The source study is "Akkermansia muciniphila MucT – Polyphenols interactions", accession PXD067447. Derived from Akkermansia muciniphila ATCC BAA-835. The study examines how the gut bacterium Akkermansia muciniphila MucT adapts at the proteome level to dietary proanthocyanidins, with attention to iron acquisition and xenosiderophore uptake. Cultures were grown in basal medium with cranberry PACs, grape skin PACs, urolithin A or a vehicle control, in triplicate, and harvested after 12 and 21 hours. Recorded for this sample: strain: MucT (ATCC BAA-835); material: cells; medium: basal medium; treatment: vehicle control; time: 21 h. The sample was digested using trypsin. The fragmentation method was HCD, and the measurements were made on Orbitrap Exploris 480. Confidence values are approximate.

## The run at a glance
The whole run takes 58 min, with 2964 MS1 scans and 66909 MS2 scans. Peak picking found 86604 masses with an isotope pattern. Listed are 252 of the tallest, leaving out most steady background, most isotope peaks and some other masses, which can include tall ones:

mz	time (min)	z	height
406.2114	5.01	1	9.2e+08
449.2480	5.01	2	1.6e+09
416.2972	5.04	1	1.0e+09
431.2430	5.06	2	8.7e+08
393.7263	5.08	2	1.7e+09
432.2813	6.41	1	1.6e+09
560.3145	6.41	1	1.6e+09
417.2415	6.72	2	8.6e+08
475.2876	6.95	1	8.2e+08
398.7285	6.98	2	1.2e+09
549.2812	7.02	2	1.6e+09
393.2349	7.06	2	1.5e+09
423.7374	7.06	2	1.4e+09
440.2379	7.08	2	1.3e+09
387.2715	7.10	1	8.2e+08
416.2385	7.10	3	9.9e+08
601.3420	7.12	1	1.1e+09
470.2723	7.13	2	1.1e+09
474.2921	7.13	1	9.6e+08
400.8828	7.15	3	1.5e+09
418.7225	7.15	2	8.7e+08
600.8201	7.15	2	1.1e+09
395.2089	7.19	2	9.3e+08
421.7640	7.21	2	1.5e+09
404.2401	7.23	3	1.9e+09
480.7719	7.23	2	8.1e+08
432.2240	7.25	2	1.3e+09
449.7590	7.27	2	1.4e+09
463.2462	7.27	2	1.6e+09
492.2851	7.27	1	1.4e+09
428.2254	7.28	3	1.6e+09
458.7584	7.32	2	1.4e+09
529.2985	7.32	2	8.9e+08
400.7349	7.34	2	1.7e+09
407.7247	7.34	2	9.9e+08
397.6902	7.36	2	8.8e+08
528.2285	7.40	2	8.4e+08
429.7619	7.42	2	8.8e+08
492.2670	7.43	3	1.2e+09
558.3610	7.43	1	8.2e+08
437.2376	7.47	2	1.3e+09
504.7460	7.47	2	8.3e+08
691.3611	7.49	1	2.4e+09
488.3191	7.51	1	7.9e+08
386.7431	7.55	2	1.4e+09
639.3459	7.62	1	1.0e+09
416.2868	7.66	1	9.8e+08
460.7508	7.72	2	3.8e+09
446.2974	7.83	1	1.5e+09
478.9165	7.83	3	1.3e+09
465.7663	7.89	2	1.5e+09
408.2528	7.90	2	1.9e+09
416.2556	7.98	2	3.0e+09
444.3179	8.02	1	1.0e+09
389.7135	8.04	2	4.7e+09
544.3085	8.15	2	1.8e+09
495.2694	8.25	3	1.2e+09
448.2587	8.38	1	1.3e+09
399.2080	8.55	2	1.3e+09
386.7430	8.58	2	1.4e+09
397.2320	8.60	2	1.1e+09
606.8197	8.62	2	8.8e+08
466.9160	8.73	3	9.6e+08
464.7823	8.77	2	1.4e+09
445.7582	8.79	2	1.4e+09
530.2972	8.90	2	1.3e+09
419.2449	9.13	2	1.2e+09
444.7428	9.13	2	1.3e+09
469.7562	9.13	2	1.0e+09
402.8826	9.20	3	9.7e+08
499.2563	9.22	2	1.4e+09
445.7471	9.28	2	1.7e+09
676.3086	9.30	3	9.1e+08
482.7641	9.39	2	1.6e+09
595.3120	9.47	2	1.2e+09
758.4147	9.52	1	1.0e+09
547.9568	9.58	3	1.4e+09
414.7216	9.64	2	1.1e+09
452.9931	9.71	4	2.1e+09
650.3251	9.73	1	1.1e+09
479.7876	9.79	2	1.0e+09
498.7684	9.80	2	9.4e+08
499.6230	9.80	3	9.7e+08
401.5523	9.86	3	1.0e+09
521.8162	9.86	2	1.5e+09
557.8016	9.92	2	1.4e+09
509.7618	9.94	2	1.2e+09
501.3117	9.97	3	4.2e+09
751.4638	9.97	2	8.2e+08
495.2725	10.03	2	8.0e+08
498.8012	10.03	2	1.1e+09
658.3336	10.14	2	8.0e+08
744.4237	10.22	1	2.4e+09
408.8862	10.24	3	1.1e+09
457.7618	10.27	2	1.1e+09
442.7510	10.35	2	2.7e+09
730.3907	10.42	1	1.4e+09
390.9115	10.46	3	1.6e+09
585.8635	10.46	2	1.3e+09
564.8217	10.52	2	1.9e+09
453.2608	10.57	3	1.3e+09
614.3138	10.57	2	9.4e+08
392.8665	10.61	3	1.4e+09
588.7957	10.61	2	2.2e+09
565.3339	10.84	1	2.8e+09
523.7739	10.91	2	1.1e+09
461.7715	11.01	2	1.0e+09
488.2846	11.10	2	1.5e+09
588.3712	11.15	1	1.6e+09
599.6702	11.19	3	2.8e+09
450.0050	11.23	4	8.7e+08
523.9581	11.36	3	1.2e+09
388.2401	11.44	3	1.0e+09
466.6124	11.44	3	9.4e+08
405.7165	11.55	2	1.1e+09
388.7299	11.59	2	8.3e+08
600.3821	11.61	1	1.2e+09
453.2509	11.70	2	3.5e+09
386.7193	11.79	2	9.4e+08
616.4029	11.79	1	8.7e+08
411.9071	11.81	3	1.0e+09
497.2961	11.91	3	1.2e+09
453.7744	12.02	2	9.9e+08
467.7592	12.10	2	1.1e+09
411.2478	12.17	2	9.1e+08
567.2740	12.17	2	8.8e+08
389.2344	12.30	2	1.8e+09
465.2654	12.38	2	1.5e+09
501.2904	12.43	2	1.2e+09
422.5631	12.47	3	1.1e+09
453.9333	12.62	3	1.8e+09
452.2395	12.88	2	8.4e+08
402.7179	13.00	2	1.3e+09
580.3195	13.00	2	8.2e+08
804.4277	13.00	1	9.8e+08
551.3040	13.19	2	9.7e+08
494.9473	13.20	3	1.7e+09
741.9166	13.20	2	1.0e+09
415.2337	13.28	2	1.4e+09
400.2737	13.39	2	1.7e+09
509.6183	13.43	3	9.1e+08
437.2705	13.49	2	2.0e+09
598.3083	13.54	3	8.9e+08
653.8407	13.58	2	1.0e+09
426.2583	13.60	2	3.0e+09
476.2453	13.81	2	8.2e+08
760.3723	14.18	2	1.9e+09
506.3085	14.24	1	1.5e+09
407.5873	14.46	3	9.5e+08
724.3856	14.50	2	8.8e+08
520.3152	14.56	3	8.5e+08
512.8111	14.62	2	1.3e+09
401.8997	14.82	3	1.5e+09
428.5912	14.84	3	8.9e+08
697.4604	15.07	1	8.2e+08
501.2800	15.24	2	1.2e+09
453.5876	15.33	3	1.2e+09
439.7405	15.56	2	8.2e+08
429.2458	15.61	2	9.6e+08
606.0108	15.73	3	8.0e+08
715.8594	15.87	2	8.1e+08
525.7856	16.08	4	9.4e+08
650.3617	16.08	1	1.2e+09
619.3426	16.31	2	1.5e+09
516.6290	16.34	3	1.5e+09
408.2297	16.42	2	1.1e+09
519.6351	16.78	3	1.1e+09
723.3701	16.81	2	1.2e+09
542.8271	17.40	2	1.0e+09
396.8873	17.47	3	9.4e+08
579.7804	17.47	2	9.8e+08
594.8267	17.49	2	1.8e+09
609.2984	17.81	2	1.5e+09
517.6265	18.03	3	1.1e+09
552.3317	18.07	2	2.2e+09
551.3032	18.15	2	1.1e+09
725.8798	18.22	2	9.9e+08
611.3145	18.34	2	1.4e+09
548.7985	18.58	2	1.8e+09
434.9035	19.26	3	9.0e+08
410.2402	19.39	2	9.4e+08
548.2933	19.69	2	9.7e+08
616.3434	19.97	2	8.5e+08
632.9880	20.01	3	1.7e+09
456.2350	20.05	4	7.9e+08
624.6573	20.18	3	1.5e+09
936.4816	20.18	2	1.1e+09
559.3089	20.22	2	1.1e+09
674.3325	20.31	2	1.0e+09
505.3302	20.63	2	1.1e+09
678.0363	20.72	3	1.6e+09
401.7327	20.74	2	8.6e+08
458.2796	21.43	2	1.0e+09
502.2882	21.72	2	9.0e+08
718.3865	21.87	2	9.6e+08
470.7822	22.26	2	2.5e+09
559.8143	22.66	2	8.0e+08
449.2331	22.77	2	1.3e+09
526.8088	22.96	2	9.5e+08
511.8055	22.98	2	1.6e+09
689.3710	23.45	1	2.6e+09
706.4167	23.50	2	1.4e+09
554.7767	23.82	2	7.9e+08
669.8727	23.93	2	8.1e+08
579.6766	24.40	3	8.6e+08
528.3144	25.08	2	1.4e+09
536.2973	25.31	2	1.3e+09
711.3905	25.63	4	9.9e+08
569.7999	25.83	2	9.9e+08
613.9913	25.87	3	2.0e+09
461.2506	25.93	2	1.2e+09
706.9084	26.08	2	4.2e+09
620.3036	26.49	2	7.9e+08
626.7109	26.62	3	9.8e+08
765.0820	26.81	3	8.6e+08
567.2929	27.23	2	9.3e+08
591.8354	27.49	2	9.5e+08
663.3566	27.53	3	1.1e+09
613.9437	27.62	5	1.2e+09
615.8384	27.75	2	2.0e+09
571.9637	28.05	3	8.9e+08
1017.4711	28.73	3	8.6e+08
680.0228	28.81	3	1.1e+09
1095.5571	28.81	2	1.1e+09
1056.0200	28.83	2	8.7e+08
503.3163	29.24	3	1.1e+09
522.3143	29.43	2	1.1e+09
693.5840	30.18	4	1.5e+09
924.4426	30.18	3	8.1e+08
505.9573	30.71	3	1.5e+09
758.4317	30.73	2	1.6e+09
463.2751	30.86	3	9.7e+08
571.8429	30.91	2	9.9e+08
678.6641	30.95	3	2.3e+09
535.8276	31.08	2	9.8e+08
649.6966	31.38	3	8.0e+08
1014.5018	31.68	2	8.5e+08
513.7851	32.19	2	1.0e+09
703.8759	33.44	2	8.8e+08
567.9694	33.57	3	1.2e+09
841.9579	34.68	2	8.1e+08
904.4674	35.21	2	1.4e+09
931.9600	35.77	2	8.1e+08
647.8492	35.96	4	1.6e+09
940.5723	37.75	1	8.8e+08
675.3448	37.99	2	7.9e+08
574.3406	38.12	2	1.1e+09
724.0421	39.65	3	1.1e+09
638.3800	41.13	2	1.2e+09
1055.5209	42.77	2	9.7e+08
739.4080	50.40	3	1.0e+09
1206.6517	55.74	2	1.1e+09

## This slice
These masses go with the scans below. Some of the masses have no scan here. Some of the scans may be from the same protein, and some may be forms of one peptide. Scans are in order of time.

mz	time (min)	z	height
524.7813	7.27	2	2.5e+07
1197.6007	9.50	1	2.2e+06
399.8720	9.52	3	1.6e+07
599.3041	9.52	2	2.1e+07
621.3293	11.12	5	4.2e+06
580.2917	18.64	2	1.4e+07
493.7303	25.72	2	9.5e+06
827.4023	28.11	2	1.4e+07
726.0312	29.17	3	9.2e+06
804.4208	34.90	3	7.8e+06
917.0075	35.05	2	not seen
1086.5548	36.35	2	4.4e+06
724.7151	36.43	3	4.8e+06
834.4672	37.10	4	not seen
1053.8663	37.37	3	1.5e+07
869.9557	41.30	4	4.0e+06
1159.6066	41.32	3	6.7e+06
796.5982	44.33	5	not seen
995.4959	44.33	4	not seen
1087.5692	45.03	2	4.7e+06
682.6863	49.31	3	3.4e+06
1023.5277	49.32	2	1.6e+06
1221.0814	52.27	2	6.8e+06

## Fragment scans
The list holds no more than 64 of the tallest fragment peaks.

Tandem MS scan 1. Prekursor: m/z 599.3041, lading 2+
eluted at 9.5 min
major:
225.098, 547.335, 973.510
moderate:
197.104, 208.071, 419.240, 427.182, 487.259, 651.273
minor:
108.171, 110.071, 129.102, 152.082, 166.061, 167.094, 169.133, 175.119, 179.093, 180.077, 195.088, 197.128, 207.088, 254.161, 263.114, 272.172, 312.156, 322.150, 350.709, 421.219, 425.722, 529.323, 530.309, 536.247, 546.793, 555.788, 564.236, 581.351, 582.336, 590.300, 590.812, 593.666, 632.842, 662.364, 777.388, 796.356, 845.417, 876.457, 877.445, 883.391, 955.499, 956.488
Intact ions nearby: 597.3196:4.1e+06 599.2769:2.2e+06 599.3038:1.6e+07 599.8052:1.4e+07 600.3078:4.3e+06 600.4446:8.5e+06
Peak assignments:
y4+ 547.34
y5+ 662.36
y6+ 777.39
y7+ 876.46
y8+ 973.51
y8++ 487.26
y9++ 555.79
b2+ 225.10
b3+ 322.15
b4+ 421.22
b5+ 536.25
b6+ 651.27
y1-H2O+ 129.10
y4-H2O+ 529.32
y4-NH3+ 530.31
y8-H2O+ 955.50
y8-NH3+ 956.49
b2-H2O+ 207.09
a2+ 197.10
precursor-H2O++ 590.30
int. PV-CO 169.13
int. PV 197.13
int. PR 254.16
int. PVD 312.16
int. PVDD 427.18
imm. H 110.07
Rank 1: SHPVDDPRFK
Confidence: confident
Other candidates: -

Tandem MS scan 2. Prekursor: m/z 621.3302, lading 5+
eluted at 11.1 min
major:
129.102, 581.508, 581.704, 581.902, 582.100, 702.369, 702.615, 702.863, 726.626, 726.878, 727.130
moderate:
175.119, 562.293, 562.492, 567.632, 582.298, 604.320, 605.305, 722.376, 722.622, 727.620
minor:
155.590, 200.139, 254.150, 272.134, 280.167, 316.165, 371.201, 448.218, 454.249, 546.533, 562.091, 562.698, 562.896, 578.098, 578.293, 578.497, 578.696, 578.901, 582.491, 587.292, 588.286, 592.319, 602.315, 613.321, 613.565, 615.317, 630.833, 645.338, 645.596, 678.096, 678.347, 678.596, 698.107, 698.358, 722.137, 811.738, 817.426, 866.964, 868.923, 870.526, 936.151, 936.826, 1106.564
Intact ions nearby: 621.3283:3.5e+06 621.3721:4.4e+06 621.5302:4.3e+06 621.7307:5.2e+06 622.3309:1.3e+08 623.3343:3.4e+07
Peak assignments: no ion series assigned
Rank 1: none found

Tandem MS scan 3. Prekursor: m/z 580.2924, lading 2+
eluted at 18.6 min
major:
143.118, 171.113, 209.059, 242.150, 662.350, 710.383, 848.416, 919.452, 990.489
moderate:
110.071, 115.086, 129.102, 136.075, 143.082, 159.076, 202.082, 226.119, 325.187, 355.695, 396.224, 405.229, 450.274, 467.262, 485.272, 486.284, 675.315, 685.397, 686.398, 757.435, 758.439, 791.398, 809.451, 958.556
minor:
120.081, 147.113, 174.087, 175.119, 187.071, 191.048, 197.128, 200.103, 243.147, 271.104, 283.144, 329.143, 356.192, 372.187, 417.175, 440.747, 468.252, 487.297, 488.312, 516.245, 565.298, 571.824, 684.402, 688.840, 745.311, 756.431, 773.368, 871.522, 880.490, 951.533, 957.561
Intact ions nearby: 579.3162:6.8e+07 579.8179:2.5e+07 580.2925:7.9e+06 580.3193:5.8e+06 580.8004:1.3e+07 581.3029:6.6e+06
Peak assignments:
y2+ 209.06
y7+ 675.32
b2+ 243.15
b3+ 372.19
b4+ 485.27
b6+ 710.38
b6++ 355.70
b7+ 809.45
b7++ 405.23
b8+ 880.49
b8++ 440.75
b9+ 951.53
y2-H2O+ 191.05
b2-NH3+ 226.12
b4-H2O+ 467.26
b5-NH3+ 565.30
b7-H2O++ 396.22
int. PQV 325.19
Rank 1: NKELPQVAASC
Confidence: confident
Other candidates: -
Likely interfering peptide: AVAAGEPDGFVK, charge 2, m/z 580.80; its peaks: y1+ 147.11, b2+ 171.11, b3+ 242.15, y4+ 450.27, y6+ 662.35, y7+ 791.40, y8+ 848.42, y9+ 919.45, y10+ 990.49

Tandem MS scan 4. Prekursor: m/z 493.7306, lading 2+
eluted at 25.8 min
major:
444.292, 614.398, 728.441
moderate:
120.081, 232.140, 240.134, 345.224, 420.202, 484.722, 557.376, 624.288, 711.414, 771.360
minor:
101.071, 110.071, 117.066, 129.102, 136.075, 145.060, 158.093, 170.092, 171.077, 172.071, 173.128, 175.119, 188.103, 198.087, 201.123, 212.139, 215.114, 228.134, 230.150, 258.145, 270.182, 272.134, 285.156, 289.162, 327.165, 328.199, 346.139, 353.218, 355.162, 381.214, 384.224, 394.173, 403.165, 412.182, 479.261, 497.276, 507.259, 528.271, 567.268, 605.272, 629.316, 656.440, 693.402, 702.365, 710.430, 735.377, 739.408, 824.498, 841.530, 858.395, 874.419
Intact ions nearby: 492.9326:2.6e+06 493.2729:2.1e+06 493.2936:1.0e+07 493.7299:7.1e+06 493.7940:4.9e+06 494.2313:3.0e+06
Peak assignments:
y1+ 175.12
y2+ 289.16
y3+ 420.20
y4+ 567.27
y5+ 624.29
y6+ 771.36
y7+ 858.40
y1-NH3+ 158.09
y2-NH3+ 272.13
b2-H2O+ 198.09
b3-NH3+ 346.14
b4-NH3+ 403.17
a1+ 101.07
a2+ 188.10
precursor-H2O++ 484.72
imm. F 120.08
Rank 1: QSFGFMNR
Confidence: confident
Other candidates: -
Likely interfering peptide: GSINGLVLGR, charge 2, m/z 493.29; its peaks: b2+ 145.06, y2+ 232.14, b3+ 258.15, y3+ 345.22, y4+ 444.29, y5+ 557.38, y6+ 614.40, y7+ 728.44, y8+ 841.53

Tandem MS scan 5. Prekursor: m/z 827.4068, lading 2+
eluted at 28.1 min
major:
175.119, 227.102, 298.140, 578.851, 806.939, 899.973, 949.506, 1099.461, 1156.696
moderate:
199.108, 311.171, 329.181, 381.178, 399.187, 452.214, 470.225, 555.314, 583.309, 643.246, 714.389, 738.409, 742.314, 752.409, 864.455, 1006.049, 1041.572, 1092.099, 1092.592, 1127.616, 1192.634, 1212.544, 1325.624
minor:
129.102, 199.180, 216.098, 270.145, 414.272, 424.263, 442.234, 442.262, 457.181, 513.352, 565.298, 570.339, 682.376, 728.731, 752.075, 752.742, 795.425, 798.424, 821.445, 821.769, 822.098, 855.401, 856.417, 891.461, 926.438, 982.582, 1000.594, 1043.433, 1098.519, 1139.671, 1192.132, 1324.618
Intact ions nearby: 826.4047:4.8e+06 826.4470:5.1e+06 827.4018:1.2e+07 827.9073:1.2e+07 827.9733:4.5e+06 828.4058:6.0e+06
Peak assignments:
y1+ 175.12
y11+ 1099.46
y12+ 1212.54
y13+ 1325.62
b3+ 216.10
b4+ 329.18
b5+ 442.26
b4-H2O+ 311.17
b9-H2O+ 738.41
a5+ 414.27
Rank 1: GASIILGGSNFGC[+71.0371]GSSR
Confidence: doubtful
Other candidates: -

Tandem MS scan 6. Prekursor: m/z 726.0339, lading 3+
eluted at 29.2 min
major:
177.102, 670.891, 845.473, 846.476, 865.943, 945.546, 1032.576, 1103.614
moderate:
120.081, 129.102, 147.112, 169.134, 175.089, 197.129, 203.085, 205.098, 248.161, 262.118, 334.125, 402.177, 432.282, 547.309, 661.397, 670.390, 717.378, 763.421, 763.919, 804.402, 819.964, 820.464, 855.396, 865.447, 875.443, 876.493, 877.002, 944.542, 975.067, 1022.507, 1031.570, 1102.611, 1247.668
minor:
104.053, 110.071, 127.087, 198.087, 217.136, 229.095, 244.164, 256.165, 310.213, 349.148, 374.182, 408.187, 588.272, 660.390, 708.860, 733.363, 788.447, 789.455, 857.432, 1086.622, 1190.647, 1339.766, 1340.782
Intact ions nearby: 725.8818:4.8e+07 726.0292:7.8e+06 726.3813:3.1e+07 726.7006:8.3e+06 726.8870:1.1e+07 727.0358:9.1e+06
Peak assignments:
y1+ 147.11
y15++ 865.45
b2+ 203.09
b3+ 334.13
y1-H2O+ 129.10
a2+ 175.09
imm. M 104.05
imm. F 120.08
Rank 1: AMMIPSDQEQQFGPVKLEK
Confidence: doubtful
Other candidates: -
Likely interfering peptide: GFGSASVGQIDALTK, charge 2, m/z 725.88; its peaks: b2+ 205.10, y2+ 248.16, b3+ 262.12, b4+ 349.15, y4+ 432.28, y5+ 547.31, y6+ 660.39, y7+ 788.45, y8+ 845.47, y9+ 944.54, y10+ 1031.57, y11+ 1102.61

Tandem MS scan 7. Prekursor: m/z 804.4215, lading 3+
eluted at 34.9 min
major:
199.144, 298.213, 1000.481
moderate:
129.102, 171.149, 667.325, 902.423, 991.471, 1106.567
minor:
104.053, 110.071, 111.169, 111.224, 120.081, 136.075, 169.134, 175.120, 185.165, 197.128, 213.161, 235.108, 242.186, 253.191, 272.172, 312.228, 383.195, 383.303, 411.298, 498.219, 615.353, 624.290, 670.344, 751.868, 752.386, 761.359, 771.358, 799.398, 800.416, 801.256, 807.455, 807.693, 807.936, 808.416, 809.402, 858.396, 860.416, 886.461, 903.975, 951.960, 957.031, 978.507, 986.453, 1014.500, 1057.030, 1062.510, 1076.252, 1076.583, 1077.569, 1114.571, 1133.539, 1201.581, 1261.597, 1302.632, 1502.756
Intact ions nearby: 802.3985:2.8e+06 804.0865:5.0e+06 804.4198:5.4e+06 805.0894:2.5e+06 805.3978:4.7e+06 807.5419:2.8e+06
Peak assignments:
y1+ 175.12
y5+ 624.29
y6+ 771.36
y7+ 858.40
y8+ 986.45
y10+ 1201.58
y11+ 1302.63
y13+ 1502.76
y13++ 751.87
y14++ 809.40
y16++ 902.42
y17++ 951.96
y18++ 1000.48
y19++ 1057.03
y20++ 1106.57
b2+ 199.14
b3+ 298.21
b4+ 411.30
y18-H2O++ 991.47
a2+ 171.15
a4+ 383.30
int. PV-CO 169.13
int. VI-CO 185.17
int. PV 197.13
int. VI 213.16
int. SF 235.11
int. VVI 312.23
int. PVGE 383.20
int. PVGED 498.22
imm. M 104.05
imm. F 120.08
Rank 1: VVVIPVGEDSLTSKQSFGFMNR picked at isotope +1
Confidence: confident
Other candidates: -

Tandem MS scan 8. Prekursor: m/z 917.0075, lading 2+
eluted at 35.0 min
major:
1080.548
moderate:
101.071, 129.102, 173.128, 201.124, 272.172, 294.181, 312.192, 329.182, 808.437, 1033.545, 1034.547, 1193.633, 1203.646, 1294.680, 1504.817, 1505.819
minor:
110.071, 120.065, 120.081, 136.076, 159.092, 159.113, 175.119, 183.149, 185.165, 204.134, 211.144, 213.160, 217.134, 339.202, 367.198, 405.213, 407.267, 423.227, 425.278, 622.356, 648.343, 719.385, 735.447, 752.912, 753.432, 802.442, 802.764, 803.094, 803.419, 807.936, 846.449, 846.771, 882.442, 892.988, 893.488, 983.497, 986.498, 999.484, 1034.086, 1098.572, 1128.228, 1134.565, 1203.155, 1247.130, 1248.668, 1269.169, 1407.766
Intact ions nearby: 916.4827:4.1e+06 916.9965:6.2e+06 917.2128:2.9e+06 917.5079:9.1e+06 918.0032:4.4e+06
Peak assignments:
y1+ 175.12
y2+ 272.17
y5+ 648.34
y6+ 719.39
y7+ 882.44
y8+ 983.50
y9+ 1080.55
y10+ 1193.63
y11+ 1294.68
y12+ 1407.77
y13+ 1504.82
y13++ 752.91
b2+ 201.12
b3+ 329.18
y14-H2O++ 807.94
b6-H2O+ 622.36
b7-H2O+ 735.45
a2+ 173.13
int. PL-CO 183.15
int. PL 211.14
int. PLT-H2O 294.18
int. PLT 312.19
int. IQP 339.20
int. PLTI 425.28
imm. Q 101.07
imm. Y 136.08
y14-H2O++ isotope 808.44
y13+ isotope 1505.82
Rank 1: SIQPLTIPTYAYVNPR
Confidence: fairly confident
Other candidates: -

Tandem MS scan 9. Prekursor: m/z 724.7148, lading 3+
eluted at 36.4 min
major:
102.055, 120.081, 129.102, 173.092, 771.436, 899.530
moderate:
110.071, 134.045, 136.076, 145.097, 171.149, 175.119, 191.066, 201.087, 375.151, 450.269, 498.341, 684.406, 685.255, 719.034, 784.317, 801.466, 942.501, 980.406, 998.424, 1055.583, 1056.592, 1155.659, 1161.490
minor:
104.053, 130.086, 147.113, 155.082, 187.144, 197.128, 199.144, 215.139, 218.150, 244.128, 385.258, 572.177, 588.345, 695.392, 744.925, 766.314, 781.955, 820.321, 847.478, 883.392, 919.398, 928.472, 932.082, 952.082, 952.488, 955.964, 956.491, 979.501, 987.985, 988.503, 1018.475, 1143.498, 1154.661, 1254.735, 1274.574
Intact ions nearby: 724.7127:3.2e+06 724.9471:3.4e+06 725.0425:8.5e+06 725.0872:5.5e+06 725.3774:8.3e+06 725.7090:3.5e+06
Peak assignments:
y1+ 134.05
y2+ 191.07
y4+ 375.15
y8+ 820.32
y9+ 919.40
y10+ 1018.48
b2+ 199.14
b8+ 942.50
b9+ 1055.58
b10+ 1154.66
a2+ 171.15
precursor-NH3+++ 719.03
imm. F 120.08
b9+ isotope 1056.59
Rank 1: VVDIRPFDLVVVKDDSPSGD
Confidence: fairly confident
Other candidates: -

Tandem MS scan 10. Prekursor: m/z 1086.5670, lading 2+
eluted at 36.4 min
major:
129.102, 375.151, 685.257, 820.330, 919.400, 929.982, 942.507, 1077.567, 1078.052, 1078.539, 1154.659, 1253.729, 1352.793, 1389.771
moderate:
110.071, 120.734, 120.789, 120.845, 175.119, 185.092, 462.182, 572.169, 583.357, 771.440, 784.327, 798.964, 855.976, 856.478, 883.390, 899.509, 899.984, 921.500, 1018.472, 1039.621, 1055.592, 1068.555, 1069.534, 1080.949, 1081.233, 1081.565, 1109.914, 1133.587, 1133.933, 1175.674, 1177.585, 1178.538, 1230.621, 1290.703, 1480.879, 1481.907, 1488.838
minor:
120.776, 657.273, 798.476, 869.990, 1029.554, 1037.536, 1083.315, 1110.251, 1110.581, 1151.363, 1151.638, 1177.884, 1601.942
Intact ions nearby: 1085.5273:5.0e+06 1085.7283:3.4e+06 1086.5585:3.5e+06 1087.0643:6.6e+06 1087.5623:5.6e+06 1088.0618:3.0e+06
The same neutral mass as scan 9, at another charge and at about the same time. Recurring here: that scan's b8+, b9+, b10+, y4+, y8+, y9+ and y10+.
Peak assignments:
y4+ 375.15
y5+ 462.18
y8+ 820.33
y9+ 919.40
y10+ 1018.47
y12+ 1230.62
y17++ 929.98
b5+ 583.36
b8+ 942.51
b9+ 1055.59
b10+ 1154.66
b11+ 1253.73
b12+ 1352.79
b13+ 1480.88
b15++ 855.98
precursor-H2O++ 1077.57
precursor-NH3++ 1078.05
int. SP 185.09
b15++ isotope 856.48
Rank 1: VVDIRPFDLVVVKDDSPSGD
Confidence: confident
Other candidates: -

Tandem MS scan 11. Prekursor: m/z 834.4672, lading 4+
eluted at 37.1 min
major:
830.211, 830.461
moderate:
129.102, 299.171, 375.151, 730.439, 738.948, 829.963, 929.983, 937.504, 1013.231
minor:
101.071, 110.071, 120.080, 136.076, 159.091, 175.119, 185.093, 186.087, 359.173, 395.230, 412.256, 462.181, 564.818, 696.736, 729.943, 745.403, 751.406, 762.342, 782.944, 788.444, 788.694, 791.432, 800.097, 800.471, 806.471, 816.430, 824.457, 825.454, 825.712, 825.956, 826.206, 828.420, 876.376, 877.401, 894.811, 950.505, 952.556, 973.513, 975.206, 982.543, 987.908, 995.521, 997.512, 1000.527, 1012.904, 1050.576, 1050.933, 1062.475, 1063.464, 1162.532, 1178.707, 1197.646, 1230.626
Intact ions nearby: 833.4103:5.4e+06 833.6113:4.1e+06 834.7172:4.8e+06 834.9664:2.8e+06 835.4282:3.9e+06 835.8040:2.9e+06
Compared with scan 10, this peptide measures about 1162.72 Da heavier. Recurring here: that scan's y4+, y5+, y12+ and y17++.
Peak assignments:
y4+ 375.15
y5+ 462.18
y12+ 1230.63
y17++ 929.98
y25+++ 894.81
y26+++ 937.50
y27+++ 975.21
y28+++ 1012.90
y29+++ 1050.58
b2+ 186.09
b3+ 299.17
b4+ 412.26
b14++ 738.95
b4-NH3+ 395.23
b14-H2O++ 729.94
b14-NH3++ 730.44
a1+ 101.07
precursor-H2O++++ 829.96
precursor-NH3++++ 830.21
int. SP 185.09
imm. F 120.08
precursor-NH3++++ isotope 830.46
y28+++ isotope 1013.23
Rank 1: QGILIKGTPVRVVDIRPFDLVVVKDDSPSGD
Confidence: fairly confident
Other candidates: -

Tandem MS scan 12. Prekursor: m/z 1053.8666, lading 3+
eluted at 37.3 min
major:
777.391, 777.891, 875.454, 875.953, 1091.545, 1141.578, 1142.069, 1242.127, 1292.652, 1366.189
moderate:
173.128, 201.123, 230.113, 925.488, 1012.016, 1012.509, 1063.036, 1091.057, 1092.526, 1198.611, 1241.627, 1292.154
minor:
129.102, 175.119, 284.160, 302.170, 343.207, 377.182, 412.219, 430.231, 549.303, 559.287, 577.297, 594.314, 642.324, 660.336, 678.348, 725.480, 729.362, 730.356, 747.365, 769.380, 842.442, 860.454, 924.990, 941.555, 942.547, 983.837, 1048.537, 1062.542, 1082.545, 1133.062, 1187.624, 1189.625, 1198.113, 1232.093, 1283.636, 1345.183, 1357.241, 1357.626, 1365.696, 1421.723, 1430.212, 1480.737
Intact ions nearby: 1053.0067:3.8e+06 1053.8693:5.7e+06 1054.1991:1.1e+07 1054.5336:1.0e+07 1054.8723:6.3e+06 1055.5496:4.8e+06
Peak assignments:
y1+ 175.12
y3+ 343.21
y6+ 725.48
y8+ 941.56
y10+ 1187.62
y10++ 594.31
y14++ 777.39
y16++ 875.45
y17++ 924.99
y18++ 1012.02
y19++ 1062.54
y20++ 1091.06
y21++ 1141.58
y22++ 1198.11
y23++ 1241.63
y24++ 1292.15
y25++ 1365.70
b2+ 201.12
b3+ 302.17
b4+ 430.23
b5+ 577.30
b6+ 678.35
y20-NH3++ 1082.55
y21-NH3++ 1133.06
y24-NH3++ 1283.64
b3-H2O+ 284.16
b4-H2O+ 412.22
b5-H2O+ 559.29
b6-H2O+ 660.34
b7-H2O+ 747.37
b8-H2O+ 860.45
a2+ 173.13
a5+ 549.30
int. TQF 377.18
y14++ isotope 777.89
y16++ isotope 875.95
y17++ isotope 925.49
y18++ isotope 1012.51
y19++ isotope 1063.04
Rank 1: SLTQFTSITGTC[+71.0371]VPVPGPDMDTDRIIPAR
Confidence: fairly confident
Other candidates: -

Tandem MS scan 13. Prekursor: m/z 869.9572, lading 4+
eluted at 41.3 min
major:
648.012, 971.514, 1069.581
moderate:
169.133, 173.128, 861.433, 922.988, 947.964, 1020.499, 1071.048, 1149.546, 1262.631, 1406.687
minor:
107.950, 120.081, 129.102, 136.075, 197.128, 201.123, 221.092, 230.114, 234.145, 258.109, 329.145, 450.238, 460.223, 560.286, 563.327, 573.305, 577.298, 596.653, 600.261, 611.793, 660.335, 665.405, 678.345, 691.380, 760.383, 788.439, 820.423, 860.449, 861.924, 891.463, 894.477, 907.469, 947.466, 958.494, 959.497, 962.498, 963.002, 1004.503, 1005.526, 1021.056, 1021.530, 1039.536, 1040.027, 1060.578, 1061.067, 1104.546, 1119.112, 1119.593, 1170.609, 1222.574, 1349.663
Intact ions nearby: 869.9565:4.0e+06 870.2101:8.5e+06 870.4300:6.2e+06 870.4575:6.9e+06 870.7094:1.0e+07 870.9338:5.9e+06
Compared with scan 12, the neutral mass is about 317.22 Da heavier. Shared peaks include that scan's b2+, b5+ and b6+. Shifted by that mass, divided by the ion's charge: that scan's y18++ to 1170.61 (y21++ here).
Peak assignments:
y11++ 665.41
y13++ 788.44
y15++ 894.48
y15+++ 596.65
y16++ 922.99
y17++ 971.51
y17+++ 648.01
y18++ 1021.06
y19++ 1069.58
y20++ 1119.11
y21++ 1170.61
b2+ 201.12
b5+ 577.30
b6+ 678.35
y1-H2O+ 129.10
y17-NH3++ 963.00
y19-H2O++ 1060.58
y19-NH3++ 1061.07
b6-H2O+ 660.34
b8-H2O+ 860.45
b8-NH3+ 861.43
b12-H2O+ 1222.57
a2+ 173.13
int. VP-CO 169.13
int. VP 197.13
int. TQ 230.11
imm. F 120.08
Rank 1: SLTQFTSITGTCVPVPGPDMDTDRIIPARFLK
Confidence: fairly confident
Other candidates: -
Likely interfering peptide: YGIGSIEEAEQLCLSK, charge 2, m/z 870.43; its peaks: b2+ 221.09, y2+ 234.15, y4+ 450.24, y6+ 691.38, y7+ 820.42, y8+ 891.46, y9+ 1020.50, y10+ 1149.55, y11+ 1262.63, y12+ 1349.66, y13+ 1406.69

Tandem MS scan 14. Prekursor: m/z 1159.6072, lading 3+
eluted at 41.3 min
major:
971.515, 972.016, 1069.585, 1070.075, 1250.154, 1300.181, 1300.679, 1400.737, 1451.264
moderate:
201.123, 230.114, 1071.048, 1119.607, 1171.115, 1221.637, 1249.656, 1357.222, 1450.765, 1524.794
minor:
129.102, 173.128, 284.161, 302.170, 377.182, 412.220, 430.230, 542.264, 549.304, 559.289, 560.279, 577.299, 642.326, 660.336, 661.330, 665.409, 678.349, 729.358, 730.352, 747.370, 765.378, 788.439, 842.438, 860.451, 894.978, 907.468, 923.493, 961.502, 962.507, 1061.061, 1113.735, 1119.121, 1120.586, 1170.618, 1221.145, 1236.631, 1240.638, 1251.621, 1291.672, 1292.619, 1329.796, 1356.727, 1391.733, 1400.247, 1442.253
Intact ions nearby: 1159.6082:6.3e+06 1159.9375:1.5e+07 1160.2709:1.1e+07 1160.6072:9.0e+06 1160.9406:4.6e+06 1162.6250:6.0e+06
The same neutral mass as scan 13, in a different charge state and at about the same time. Recurring here: that scan's b5+, b6+, y11++, y13++, y17++, y19++, y20++ and y21++.
Peak assignments:
y9+ 1113.74
y11+ 1329.80
y11++ 665.41
y13++ 788.44
y17++ 971.52
y19++ 1069.59
y20++ 1119.12
y21++ 1170.62
y22++ 1221.15
y23++ 1249.66
y24++ 1300.18
y25++ 1356.73
y26++ 1400.25
y27++ 1450.77
b2+ 201.12
b3+ 302.17
b4+ 430.23
b5+ 577.30
b6+ 678.35
b7+ 765.38
y1-H2O+ 129.10
y17-H2O++ 962.51
y19-NH3++ 1061.06
y23-H2O++ 1240.64
y24-NH3++ 1291.67
y26-NH3++ 1391.73
y27-NH3++ 1442.25
b3-H2O+ 284.16
b4-H2O+ 412.22
b5-H2O+ 559.29
b5-NH3+ 560.28
b6-H2O+ 660.34
b6-NH3+ 661.33
b7-H2O+ 747.37
b8-H2O+ 860.45
b9-H2O+ 961.50
a2+ 173.13
a5+ 549.30
int. TQF 377.18
y17++ isotope 972.02
y21++ isotope 1171.12
y22++ isotope 1221.64
y23++ isotope 1250.15
y24++ isotope 1300.68
y25++ isotope 1357.22
Rank 1: SLTQFTSITGTCVPVPGPDMDTDRIIPARFLK
Confidence: confident
Other candidates: -

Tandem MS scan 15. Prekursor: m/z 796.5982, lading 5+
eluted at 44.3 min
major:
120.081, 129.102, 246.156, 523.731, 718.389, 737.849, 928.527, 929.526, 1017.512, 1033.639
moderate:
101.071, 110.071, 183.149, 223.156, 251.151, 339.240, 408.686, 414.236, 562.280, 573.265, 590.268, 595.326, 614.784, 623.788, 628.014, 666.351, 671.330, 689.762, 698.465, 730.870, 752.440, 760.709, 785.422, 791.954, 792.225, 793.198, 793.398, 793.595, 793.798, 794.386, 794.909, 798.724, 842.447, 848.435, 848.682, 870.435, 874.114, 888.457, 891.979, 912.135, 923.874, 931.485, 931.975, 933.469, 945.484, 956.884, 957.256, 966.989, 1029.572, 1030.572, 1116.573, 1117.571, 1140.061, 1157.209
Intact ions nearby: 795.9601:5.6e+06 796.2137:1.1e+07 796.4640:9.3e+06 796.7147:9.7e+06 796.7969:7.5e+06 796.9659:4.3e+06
Peak assignments:
y2+ 246.16
y12++ 666.35
y13++ 730.87
y14++ 794.91
y16++ 931.49
y17++ 966.99
y18++ 1017.51
y20++ 1140.06
y23+++ 874.11
y25+++ 945.48
b2+ 251.15
b5+ 590.27
b7++ 408.69
b9++ 523.73
b10++ 573.27
b11++ 623.79
b13++ 737.85
b14++ 794.39
b11-H2O++ 614.78
b12-H2O++ 671.33
a2+ 223.16
precursor-NH3^5 793.20
imm. H 110.07
imm. F 120.08
precursor-NH3^5 isotope 793.40
precursor-NH3^5 2nd isotope 793.60
precursor-NH3^5 3rd isotope 793.80
Rank 1: HISDHPETEVTIDLLNMTASWKEGSFPIRMPAEAR
Confidence: confident
Other candidates: -
Likely interfering peptide: DAKVDAAAGAFVPFKLVLPLKTPIPVNFNK, charge 4, m/z 795.96; its peaks: b4+ 414.24, y6+ 718.39, b10+ 870.44, y8+ 928.53, y9+ 1029.57, b12+ 1116.57

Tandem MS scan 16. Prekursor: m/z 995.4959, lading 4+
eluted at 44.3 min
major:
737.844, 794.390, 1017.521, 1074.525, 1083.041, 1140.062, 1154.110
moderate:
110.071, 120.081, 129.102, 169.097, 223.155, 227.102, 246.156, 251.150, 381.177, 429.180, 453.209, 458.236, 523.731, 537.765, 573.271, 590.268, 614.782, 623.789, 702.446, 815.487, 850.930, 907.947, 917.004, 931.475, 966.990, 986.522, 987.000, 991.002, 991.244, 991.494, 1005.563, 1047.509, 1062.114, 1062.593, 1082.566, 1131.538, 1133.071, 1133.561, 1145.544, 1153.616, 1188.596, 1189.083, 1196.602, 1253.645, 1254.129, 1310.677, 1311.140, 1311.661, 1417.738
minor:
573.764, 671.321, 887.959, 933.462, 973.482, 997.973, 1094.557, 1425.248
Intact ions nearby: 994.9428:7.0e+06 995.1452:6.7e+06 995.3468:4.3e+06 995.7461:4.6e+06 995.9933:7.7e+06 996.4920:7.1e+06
The same neutral mass as scan 15, at another charge and at about the same time. Shared peaks include scan 15's b11++, b13++, b14++, y2+, y16++, y17++, y18++ and y20++.
Peak assignments:
y2+ 246.16
y15++ 887.96
y16++ 931.48
y17++ 966.99
y18++ 1017.52
y19++ 1083.04
y20++ 1140.06
y21++ 1196.60
y23++ 1310.68
y25++ 1417.74
b2+ 251.15
b4+ 453.21
b5+ 590.27
b9++ 523.73
b10+ 1145.54
b10++ 573.27
b11++ 623.79
b13++ 737.84
b14++ 794.39
b15++ 850.93
b16++ 907.95
b17++ 973.48
y19-NH3++ 1074.53
y20-NH3++ 1131.54
b11-H2O++ 614.78
b12-H2O++ 671.32
a2+ 223.16
precursor-H2O++++ 991.00
precursor-NH3++++ 991.24
int. PA 169.10
int. PE 227.10
int. MPAE 429.18
imm. H 110.07
imm. F 120.08
precursor-NH3++++ isotope 991.49
Rank 1: HISDHPETEVTIDLLNMTASWKEGSFPIRMPAEAR
Confidence: fairly confident
Other candidates: -

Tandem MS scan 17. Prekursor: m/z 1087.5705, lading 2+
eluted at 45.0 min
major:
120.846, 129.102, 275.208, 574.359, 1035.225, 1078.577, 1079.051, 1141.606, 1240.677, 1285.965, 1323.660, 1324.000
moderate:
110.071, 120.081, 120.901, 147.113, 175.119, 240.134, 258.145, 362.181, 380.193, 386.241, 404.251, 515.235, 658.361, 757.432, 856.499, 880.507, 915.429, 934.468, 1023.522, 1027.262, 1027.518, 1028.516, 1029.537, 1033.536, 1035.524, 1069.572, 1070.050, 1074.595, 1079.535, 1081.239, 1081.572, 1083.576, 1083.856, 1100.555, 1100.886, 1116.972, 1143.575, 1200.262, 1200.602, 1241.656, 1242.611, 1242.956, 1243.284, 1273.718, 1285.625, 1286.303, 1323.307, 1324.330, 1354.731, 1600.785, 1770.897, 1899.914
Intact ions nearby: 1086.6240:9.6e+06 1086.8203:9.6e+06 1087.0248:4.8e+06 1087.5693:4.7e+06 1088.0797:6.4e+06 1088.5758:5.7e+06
Peak assignments:
y1+ 147.11
y2+ 275.21
y3+ 404.25
y5+ 574.36
y8+ 934.47
y9+ 1033.54
b4+ 515.24
b8+ 915.43
b9+ 1028.52
b10+ 1141.61
b11+ 1240.68
b12+ 1354.73
b14+ 1600.79
b16+ 1770.90
b17+ 1899.91
y1-H2O+ 129.10
y3-H2O+ 386.24
precursor-H2O++ 1078.58
precursor-NH3++ 1079.05
Rank 1: GRWDSIAELLVNMDAVEKK
Confidence: confident
Other candidates: -

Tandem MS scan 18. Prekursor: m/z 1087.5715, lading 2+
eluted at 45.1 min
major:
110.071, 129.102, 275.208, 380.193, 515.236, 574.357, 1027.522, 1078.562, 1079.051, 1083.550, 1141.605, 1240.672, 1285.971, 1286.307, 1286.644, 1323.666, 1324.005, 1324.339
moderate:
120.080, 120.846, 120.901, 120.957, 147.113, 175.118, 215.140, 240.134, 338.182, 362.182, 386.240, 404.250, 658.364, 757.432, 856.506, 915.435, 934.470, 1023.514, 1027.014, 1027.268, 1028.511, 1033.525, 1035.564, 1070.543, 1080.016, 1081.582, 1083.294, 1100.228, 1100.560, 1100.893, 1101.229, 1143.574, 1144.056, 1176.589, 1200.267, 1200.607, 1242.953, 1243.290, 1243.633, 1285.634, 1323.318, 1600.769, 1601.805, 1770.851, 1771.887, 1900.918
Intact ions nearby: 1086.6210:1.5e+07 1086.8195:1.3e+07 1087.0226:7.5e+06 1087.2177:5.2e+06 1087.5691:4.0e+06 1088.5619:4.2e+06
The same precursor as scan 17 and at about the same time. Shared peaks include scan 17's b11+, b14+, y1+, y2+, y3+, y5+, y8+ and y9+.
Peak assignments:
y1+ 147.11
y2+ 275.21
y3+ 404.25
y5+ 574.36
y8+ 934.47
y9+ 1033.53
b4+ 515.24
b8+ 915.44
b9+ 1028.51
b10+ 1141.61
b11+ 1240.67
b14+ 1600.77
b16+ 1770.85
y1-H2O+ 129.10
y3-H2O+ 386.24
precursor-H2O++ 1078.56
precursor-NH3++ 1079.05
Rank 1: GRWDSIAELLVNMDAVEKK
Confidence: confident
Other candidates: -

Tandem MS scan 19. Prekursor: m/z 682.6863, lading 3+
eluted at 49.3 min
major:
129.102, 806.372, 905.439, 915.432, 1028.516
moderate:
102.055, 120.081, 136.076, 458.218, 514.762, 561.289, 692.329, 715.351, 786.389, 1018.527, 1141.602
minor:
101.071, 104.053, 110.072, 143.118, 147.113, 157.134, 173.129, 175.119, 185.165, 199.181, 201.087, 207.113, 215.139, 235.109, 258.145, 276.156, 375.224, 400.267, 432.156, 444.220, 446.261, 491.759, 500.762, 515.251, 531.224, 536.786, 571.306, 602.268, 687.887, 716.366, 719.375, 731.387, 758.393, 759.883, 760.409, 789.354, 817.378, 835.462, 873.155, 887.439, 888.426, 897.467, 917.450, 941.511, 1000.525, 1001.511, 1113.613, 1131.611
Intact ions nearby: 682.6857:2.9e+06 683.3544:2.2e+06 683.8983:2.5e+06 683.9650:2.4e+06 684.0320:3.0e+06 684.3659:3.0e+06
Relative to scan 17, this peptide measures about 128.09 Da lighter. The peaks in common include scan 17's b8+, b9+, b10+ and y1+. Moved by the same mass: that scan's y3+ to 276.16 (y2+ here), y5+ to 446.26 (y4+ here), y8+ to 806.37 (y7+ here), y9+ to 905.44 (y8+ here).
Peak assignments:
y1+ 147.11
y2+ 276.16
y3+ 375.22
y4+ 446.26
y5+ 561.29
y6+ 692.33
y7+ 806.37
y8+ 905.44
y9+ 1018.53
y10+ 1131.61
b5+ 602.27
b6+ 715.35
b7+ 786.39
b8+ 915.43
b8++ 458.22
b9+ 1028.52
b9++ 514.76
b10+ 1141.60
b10++ 571.31
y1-H2O+ 129.10
y2-H2O+ 258.15
y8-H2O++ 444.22
y9-H2O++ 500.76
a7+ 758.39
a8+ 887.44
a9+ 1000.53
a10+ 1113.61
int. AE 201.09
int. NMDA 432.16
imm. E 102.06
imm. M 104.05
Rank 1: GRWDSIAELLVNMDAVEK
Confidence: confident
Other candidates: -

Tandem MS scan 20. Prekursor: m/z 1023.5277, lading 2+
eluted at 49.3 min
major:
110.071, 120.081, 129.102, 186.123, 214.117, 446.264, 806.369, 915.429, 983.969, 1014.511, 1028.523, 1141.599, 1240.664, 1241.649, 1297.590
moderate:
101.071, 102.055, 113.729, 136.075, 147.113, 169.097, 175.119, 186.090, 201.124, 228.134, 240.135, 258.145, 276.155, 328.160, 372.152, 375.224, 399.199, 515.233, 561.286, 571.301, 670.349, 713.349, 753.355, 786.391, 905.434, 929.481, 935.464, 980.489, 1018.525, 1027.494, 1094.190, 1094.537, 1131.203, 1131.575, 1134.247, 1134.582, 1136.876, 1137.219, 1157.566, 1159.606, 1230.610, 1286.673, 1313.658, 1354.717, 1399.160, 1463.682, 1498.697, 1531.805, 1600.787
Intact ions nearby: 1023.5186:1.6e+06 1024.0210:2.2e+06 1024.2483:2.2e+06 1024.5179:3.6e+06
Same neutral mass as scan 19, in a different charge state and at about the same time. Recurring here: scan 19's y1+, y2+, y3+, y4+, y5+, y7+, y8+ and y9+.
Peak assignments:
y1+ 147.11
y2+ 276.16
y3+ 375.22
y4+ 446.26
y5+ 561.29
y7+ 806.37
y8+ 905.43
y9+ 1018.53
y14+ 1531.81
b4+ 515.23
b7+ 786.39
b8+ 915.43
b9+ 1028.52
b10+ 1141.60
b10++ 571.30
b11+ 1240.66
b12+ 1354.72
b14+ 1600.79
y1-H2O+ 129.10
y2-H2O+ 258.15
y12-H2O+ 1313.66
precursor-H2O++ 1014.51
imm. E 102.06
Rank 1: GRWDSIAELLVNMDAVEK
Confidence: fairly confident
Other candidates: -

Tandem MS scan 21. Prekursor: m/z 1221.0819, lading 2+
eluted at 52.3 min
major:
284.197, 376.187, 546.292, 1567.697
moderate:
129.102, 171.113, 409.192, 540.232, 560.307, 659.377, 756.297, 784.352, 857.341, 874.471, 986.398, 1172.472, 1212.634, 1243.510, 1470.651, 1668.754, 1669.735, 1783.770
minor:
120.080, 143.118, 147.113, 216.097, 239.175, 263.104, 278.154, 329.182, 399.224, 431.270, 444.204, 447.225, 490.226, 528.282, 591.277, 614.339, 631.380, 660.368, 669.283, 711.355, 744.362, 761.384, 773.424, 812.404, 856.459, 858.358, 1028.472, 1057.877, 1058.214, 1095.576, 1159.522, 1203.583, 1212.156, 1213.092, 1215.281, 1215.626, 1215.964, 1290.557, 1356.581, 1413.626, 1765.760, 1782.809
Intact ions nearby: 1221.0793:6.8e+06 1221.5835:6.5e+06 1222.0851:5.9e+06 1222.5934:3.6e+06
Peak assignments:
y1+ 147.11
y2+ 278.15
y3+ 409.19
y4+ 540.23
y5+ 669.28
y6+ 756.30
y7+ 857.34
y8+ 986.40
y9+ 1172.47
y10+ 1243.51
y11+ 1356.58
y12+ 1413.63
y13+ 1470.65
y14+ 1567.70
y14++ 784.35
y15+ 1668.75
y16+ 1782.81
b2+ 171.11
b3+ 284.20
b4+ 431.27
b5+ 546.29
b6+ 659.38
b7+ 773.42
b8+ 874.47
y1-H2O+ 129.10
y16-NH3+ 1765.76
b5-H2O+ 528.28
b8-H2O+ 856.46
a2+ 143.12
a6+ 631.38
int. NT 216.10
int. FD 263.10
int. LNT 329.18
int. IFD 376.19
int. FDLN 490.23
imm. F 120.08
Rank 1: AVIFDLNTPGGLAWETSEMMMK
Confidence: confident
Other candidates: -

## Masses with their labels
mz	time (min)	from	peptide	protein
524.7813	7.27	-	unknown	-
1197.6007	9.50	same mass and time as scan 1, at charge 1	SHPVDDPRFK	3-isopropylmalate dehydratase (B2UPW9)
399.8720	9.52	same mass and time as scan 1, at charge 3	SHPVDDPRFK	3-isopropylmalate dehydratase (B2UPW9)
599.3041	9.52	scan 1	SHPVDDPRFK	3-isopropylmalate dehydratase (B2UPW9)
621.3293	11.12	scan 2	unknown	-
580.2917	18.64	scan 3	NKELPQVAASC	3-isopropylmalate dehydratase (B2UPW9)
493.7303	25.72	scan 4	QSFGFMNR	NfeD-like C-terminal domain-containing protein (B2UM00)
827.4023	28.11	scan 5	GASIILGGSNFGC[+71.0371]GSSR (only a guess)	3-isopropylmalate dehydratase (B2UPW9), if the peptide is right
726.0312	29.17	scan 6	AMMIPSDQEQQFGPVKLEK (only a guess)	NfeD-like C-terminal domain-containing protein (B2UM00), if the peptide is right
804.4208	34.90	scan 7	VVVIPVGEDSLTSKQSFGFMNR picked at isotope +1	NfeD-like C-terminal domain-containing protein (B2UM00)
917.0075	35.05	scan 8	SIQPLTIPTYAYVNPR	NfeD-like C-terminal domain-containing protein (B2UM00)
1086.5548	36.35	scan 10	VVDIRPFDLVVVKDDSPSGD	NfeD-like C-terminal domain-containing protein (B2UM00)
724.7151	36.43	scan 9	VVDIRPFDLVVVKDDSPSGD	NfeD-like C-terminal domain-containing protein (B2UM00)
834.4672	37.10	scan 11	QGILIKGTPVRVVDIRPFDLVVVKDDSPSGD	NfeD-like C-terminal domain-containing protein (B2UM00)
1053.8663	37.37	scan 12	SLTQFTSITGTC[+71.0371]VPVPGPDMDTDRIIPAR	3-isopropylmalate dehydratase (B2UPW9)
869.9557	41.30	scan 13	SLTQFTSITGTCVPVPGPDMDTDRIIPARFLK	3-isopropylmalate dehydratase (B2UPW9)
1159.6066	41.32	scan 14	SLTQFTSITGTCVPVPGPDMDTDRIIPARFLK	3-isopropylmalate dehydratase (B2UPW9)
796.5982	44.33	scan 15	HISDHPETEVTIDLLNMTASWKEGSFPIRMPAEAR	3-isopropylmalate dehydratase (B2UPW9)
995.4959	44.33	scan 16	HISDHPETEVTIDLLNMTASWKEGSFPIRMPAEAR	3-isopropylmalate dehydratase (B2UPW9)
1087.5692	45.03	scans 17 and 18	GRWDSIAELLVNMDAVEKK	3-isopropylmalate dehydratase (B2UPW9)
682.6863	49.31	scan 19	GRWDSIAELLVNMDAVEK	3-isopropylmalate dehydratase (B2UPW9)
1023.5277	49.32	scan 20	GRWDSIAELLVNMDAVEK	3-isopropylmalate dehydratase (B2UPW9)
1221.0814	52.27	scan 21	AVIFDLNTPGGLAWETSEMMMK	NfeD-like C-terminal domain-containing protein (B2UM00)

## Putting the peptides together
- Scans 1, 3, 12, 13, 14, 15, 16, 17, 18, 19 and 20: 7 peptides of 3-isopropylmalate dehydratase (Amuc_0667, B2UPW9). These scans cover residues 2-33, 58-67, 133-167 and 173-202 of its 202 residues. Scan 5 may belong here too.
- Scans 4, 7, 8, 9, 10, 11 and 21: 6 peptides of NfeD-like C-terminal domain-containing protein (Amuc_1624, B2UM00). These scans cover residues 32-53, 65-102 and 448-478 of its 478 residues. Scan 6 may belong here too.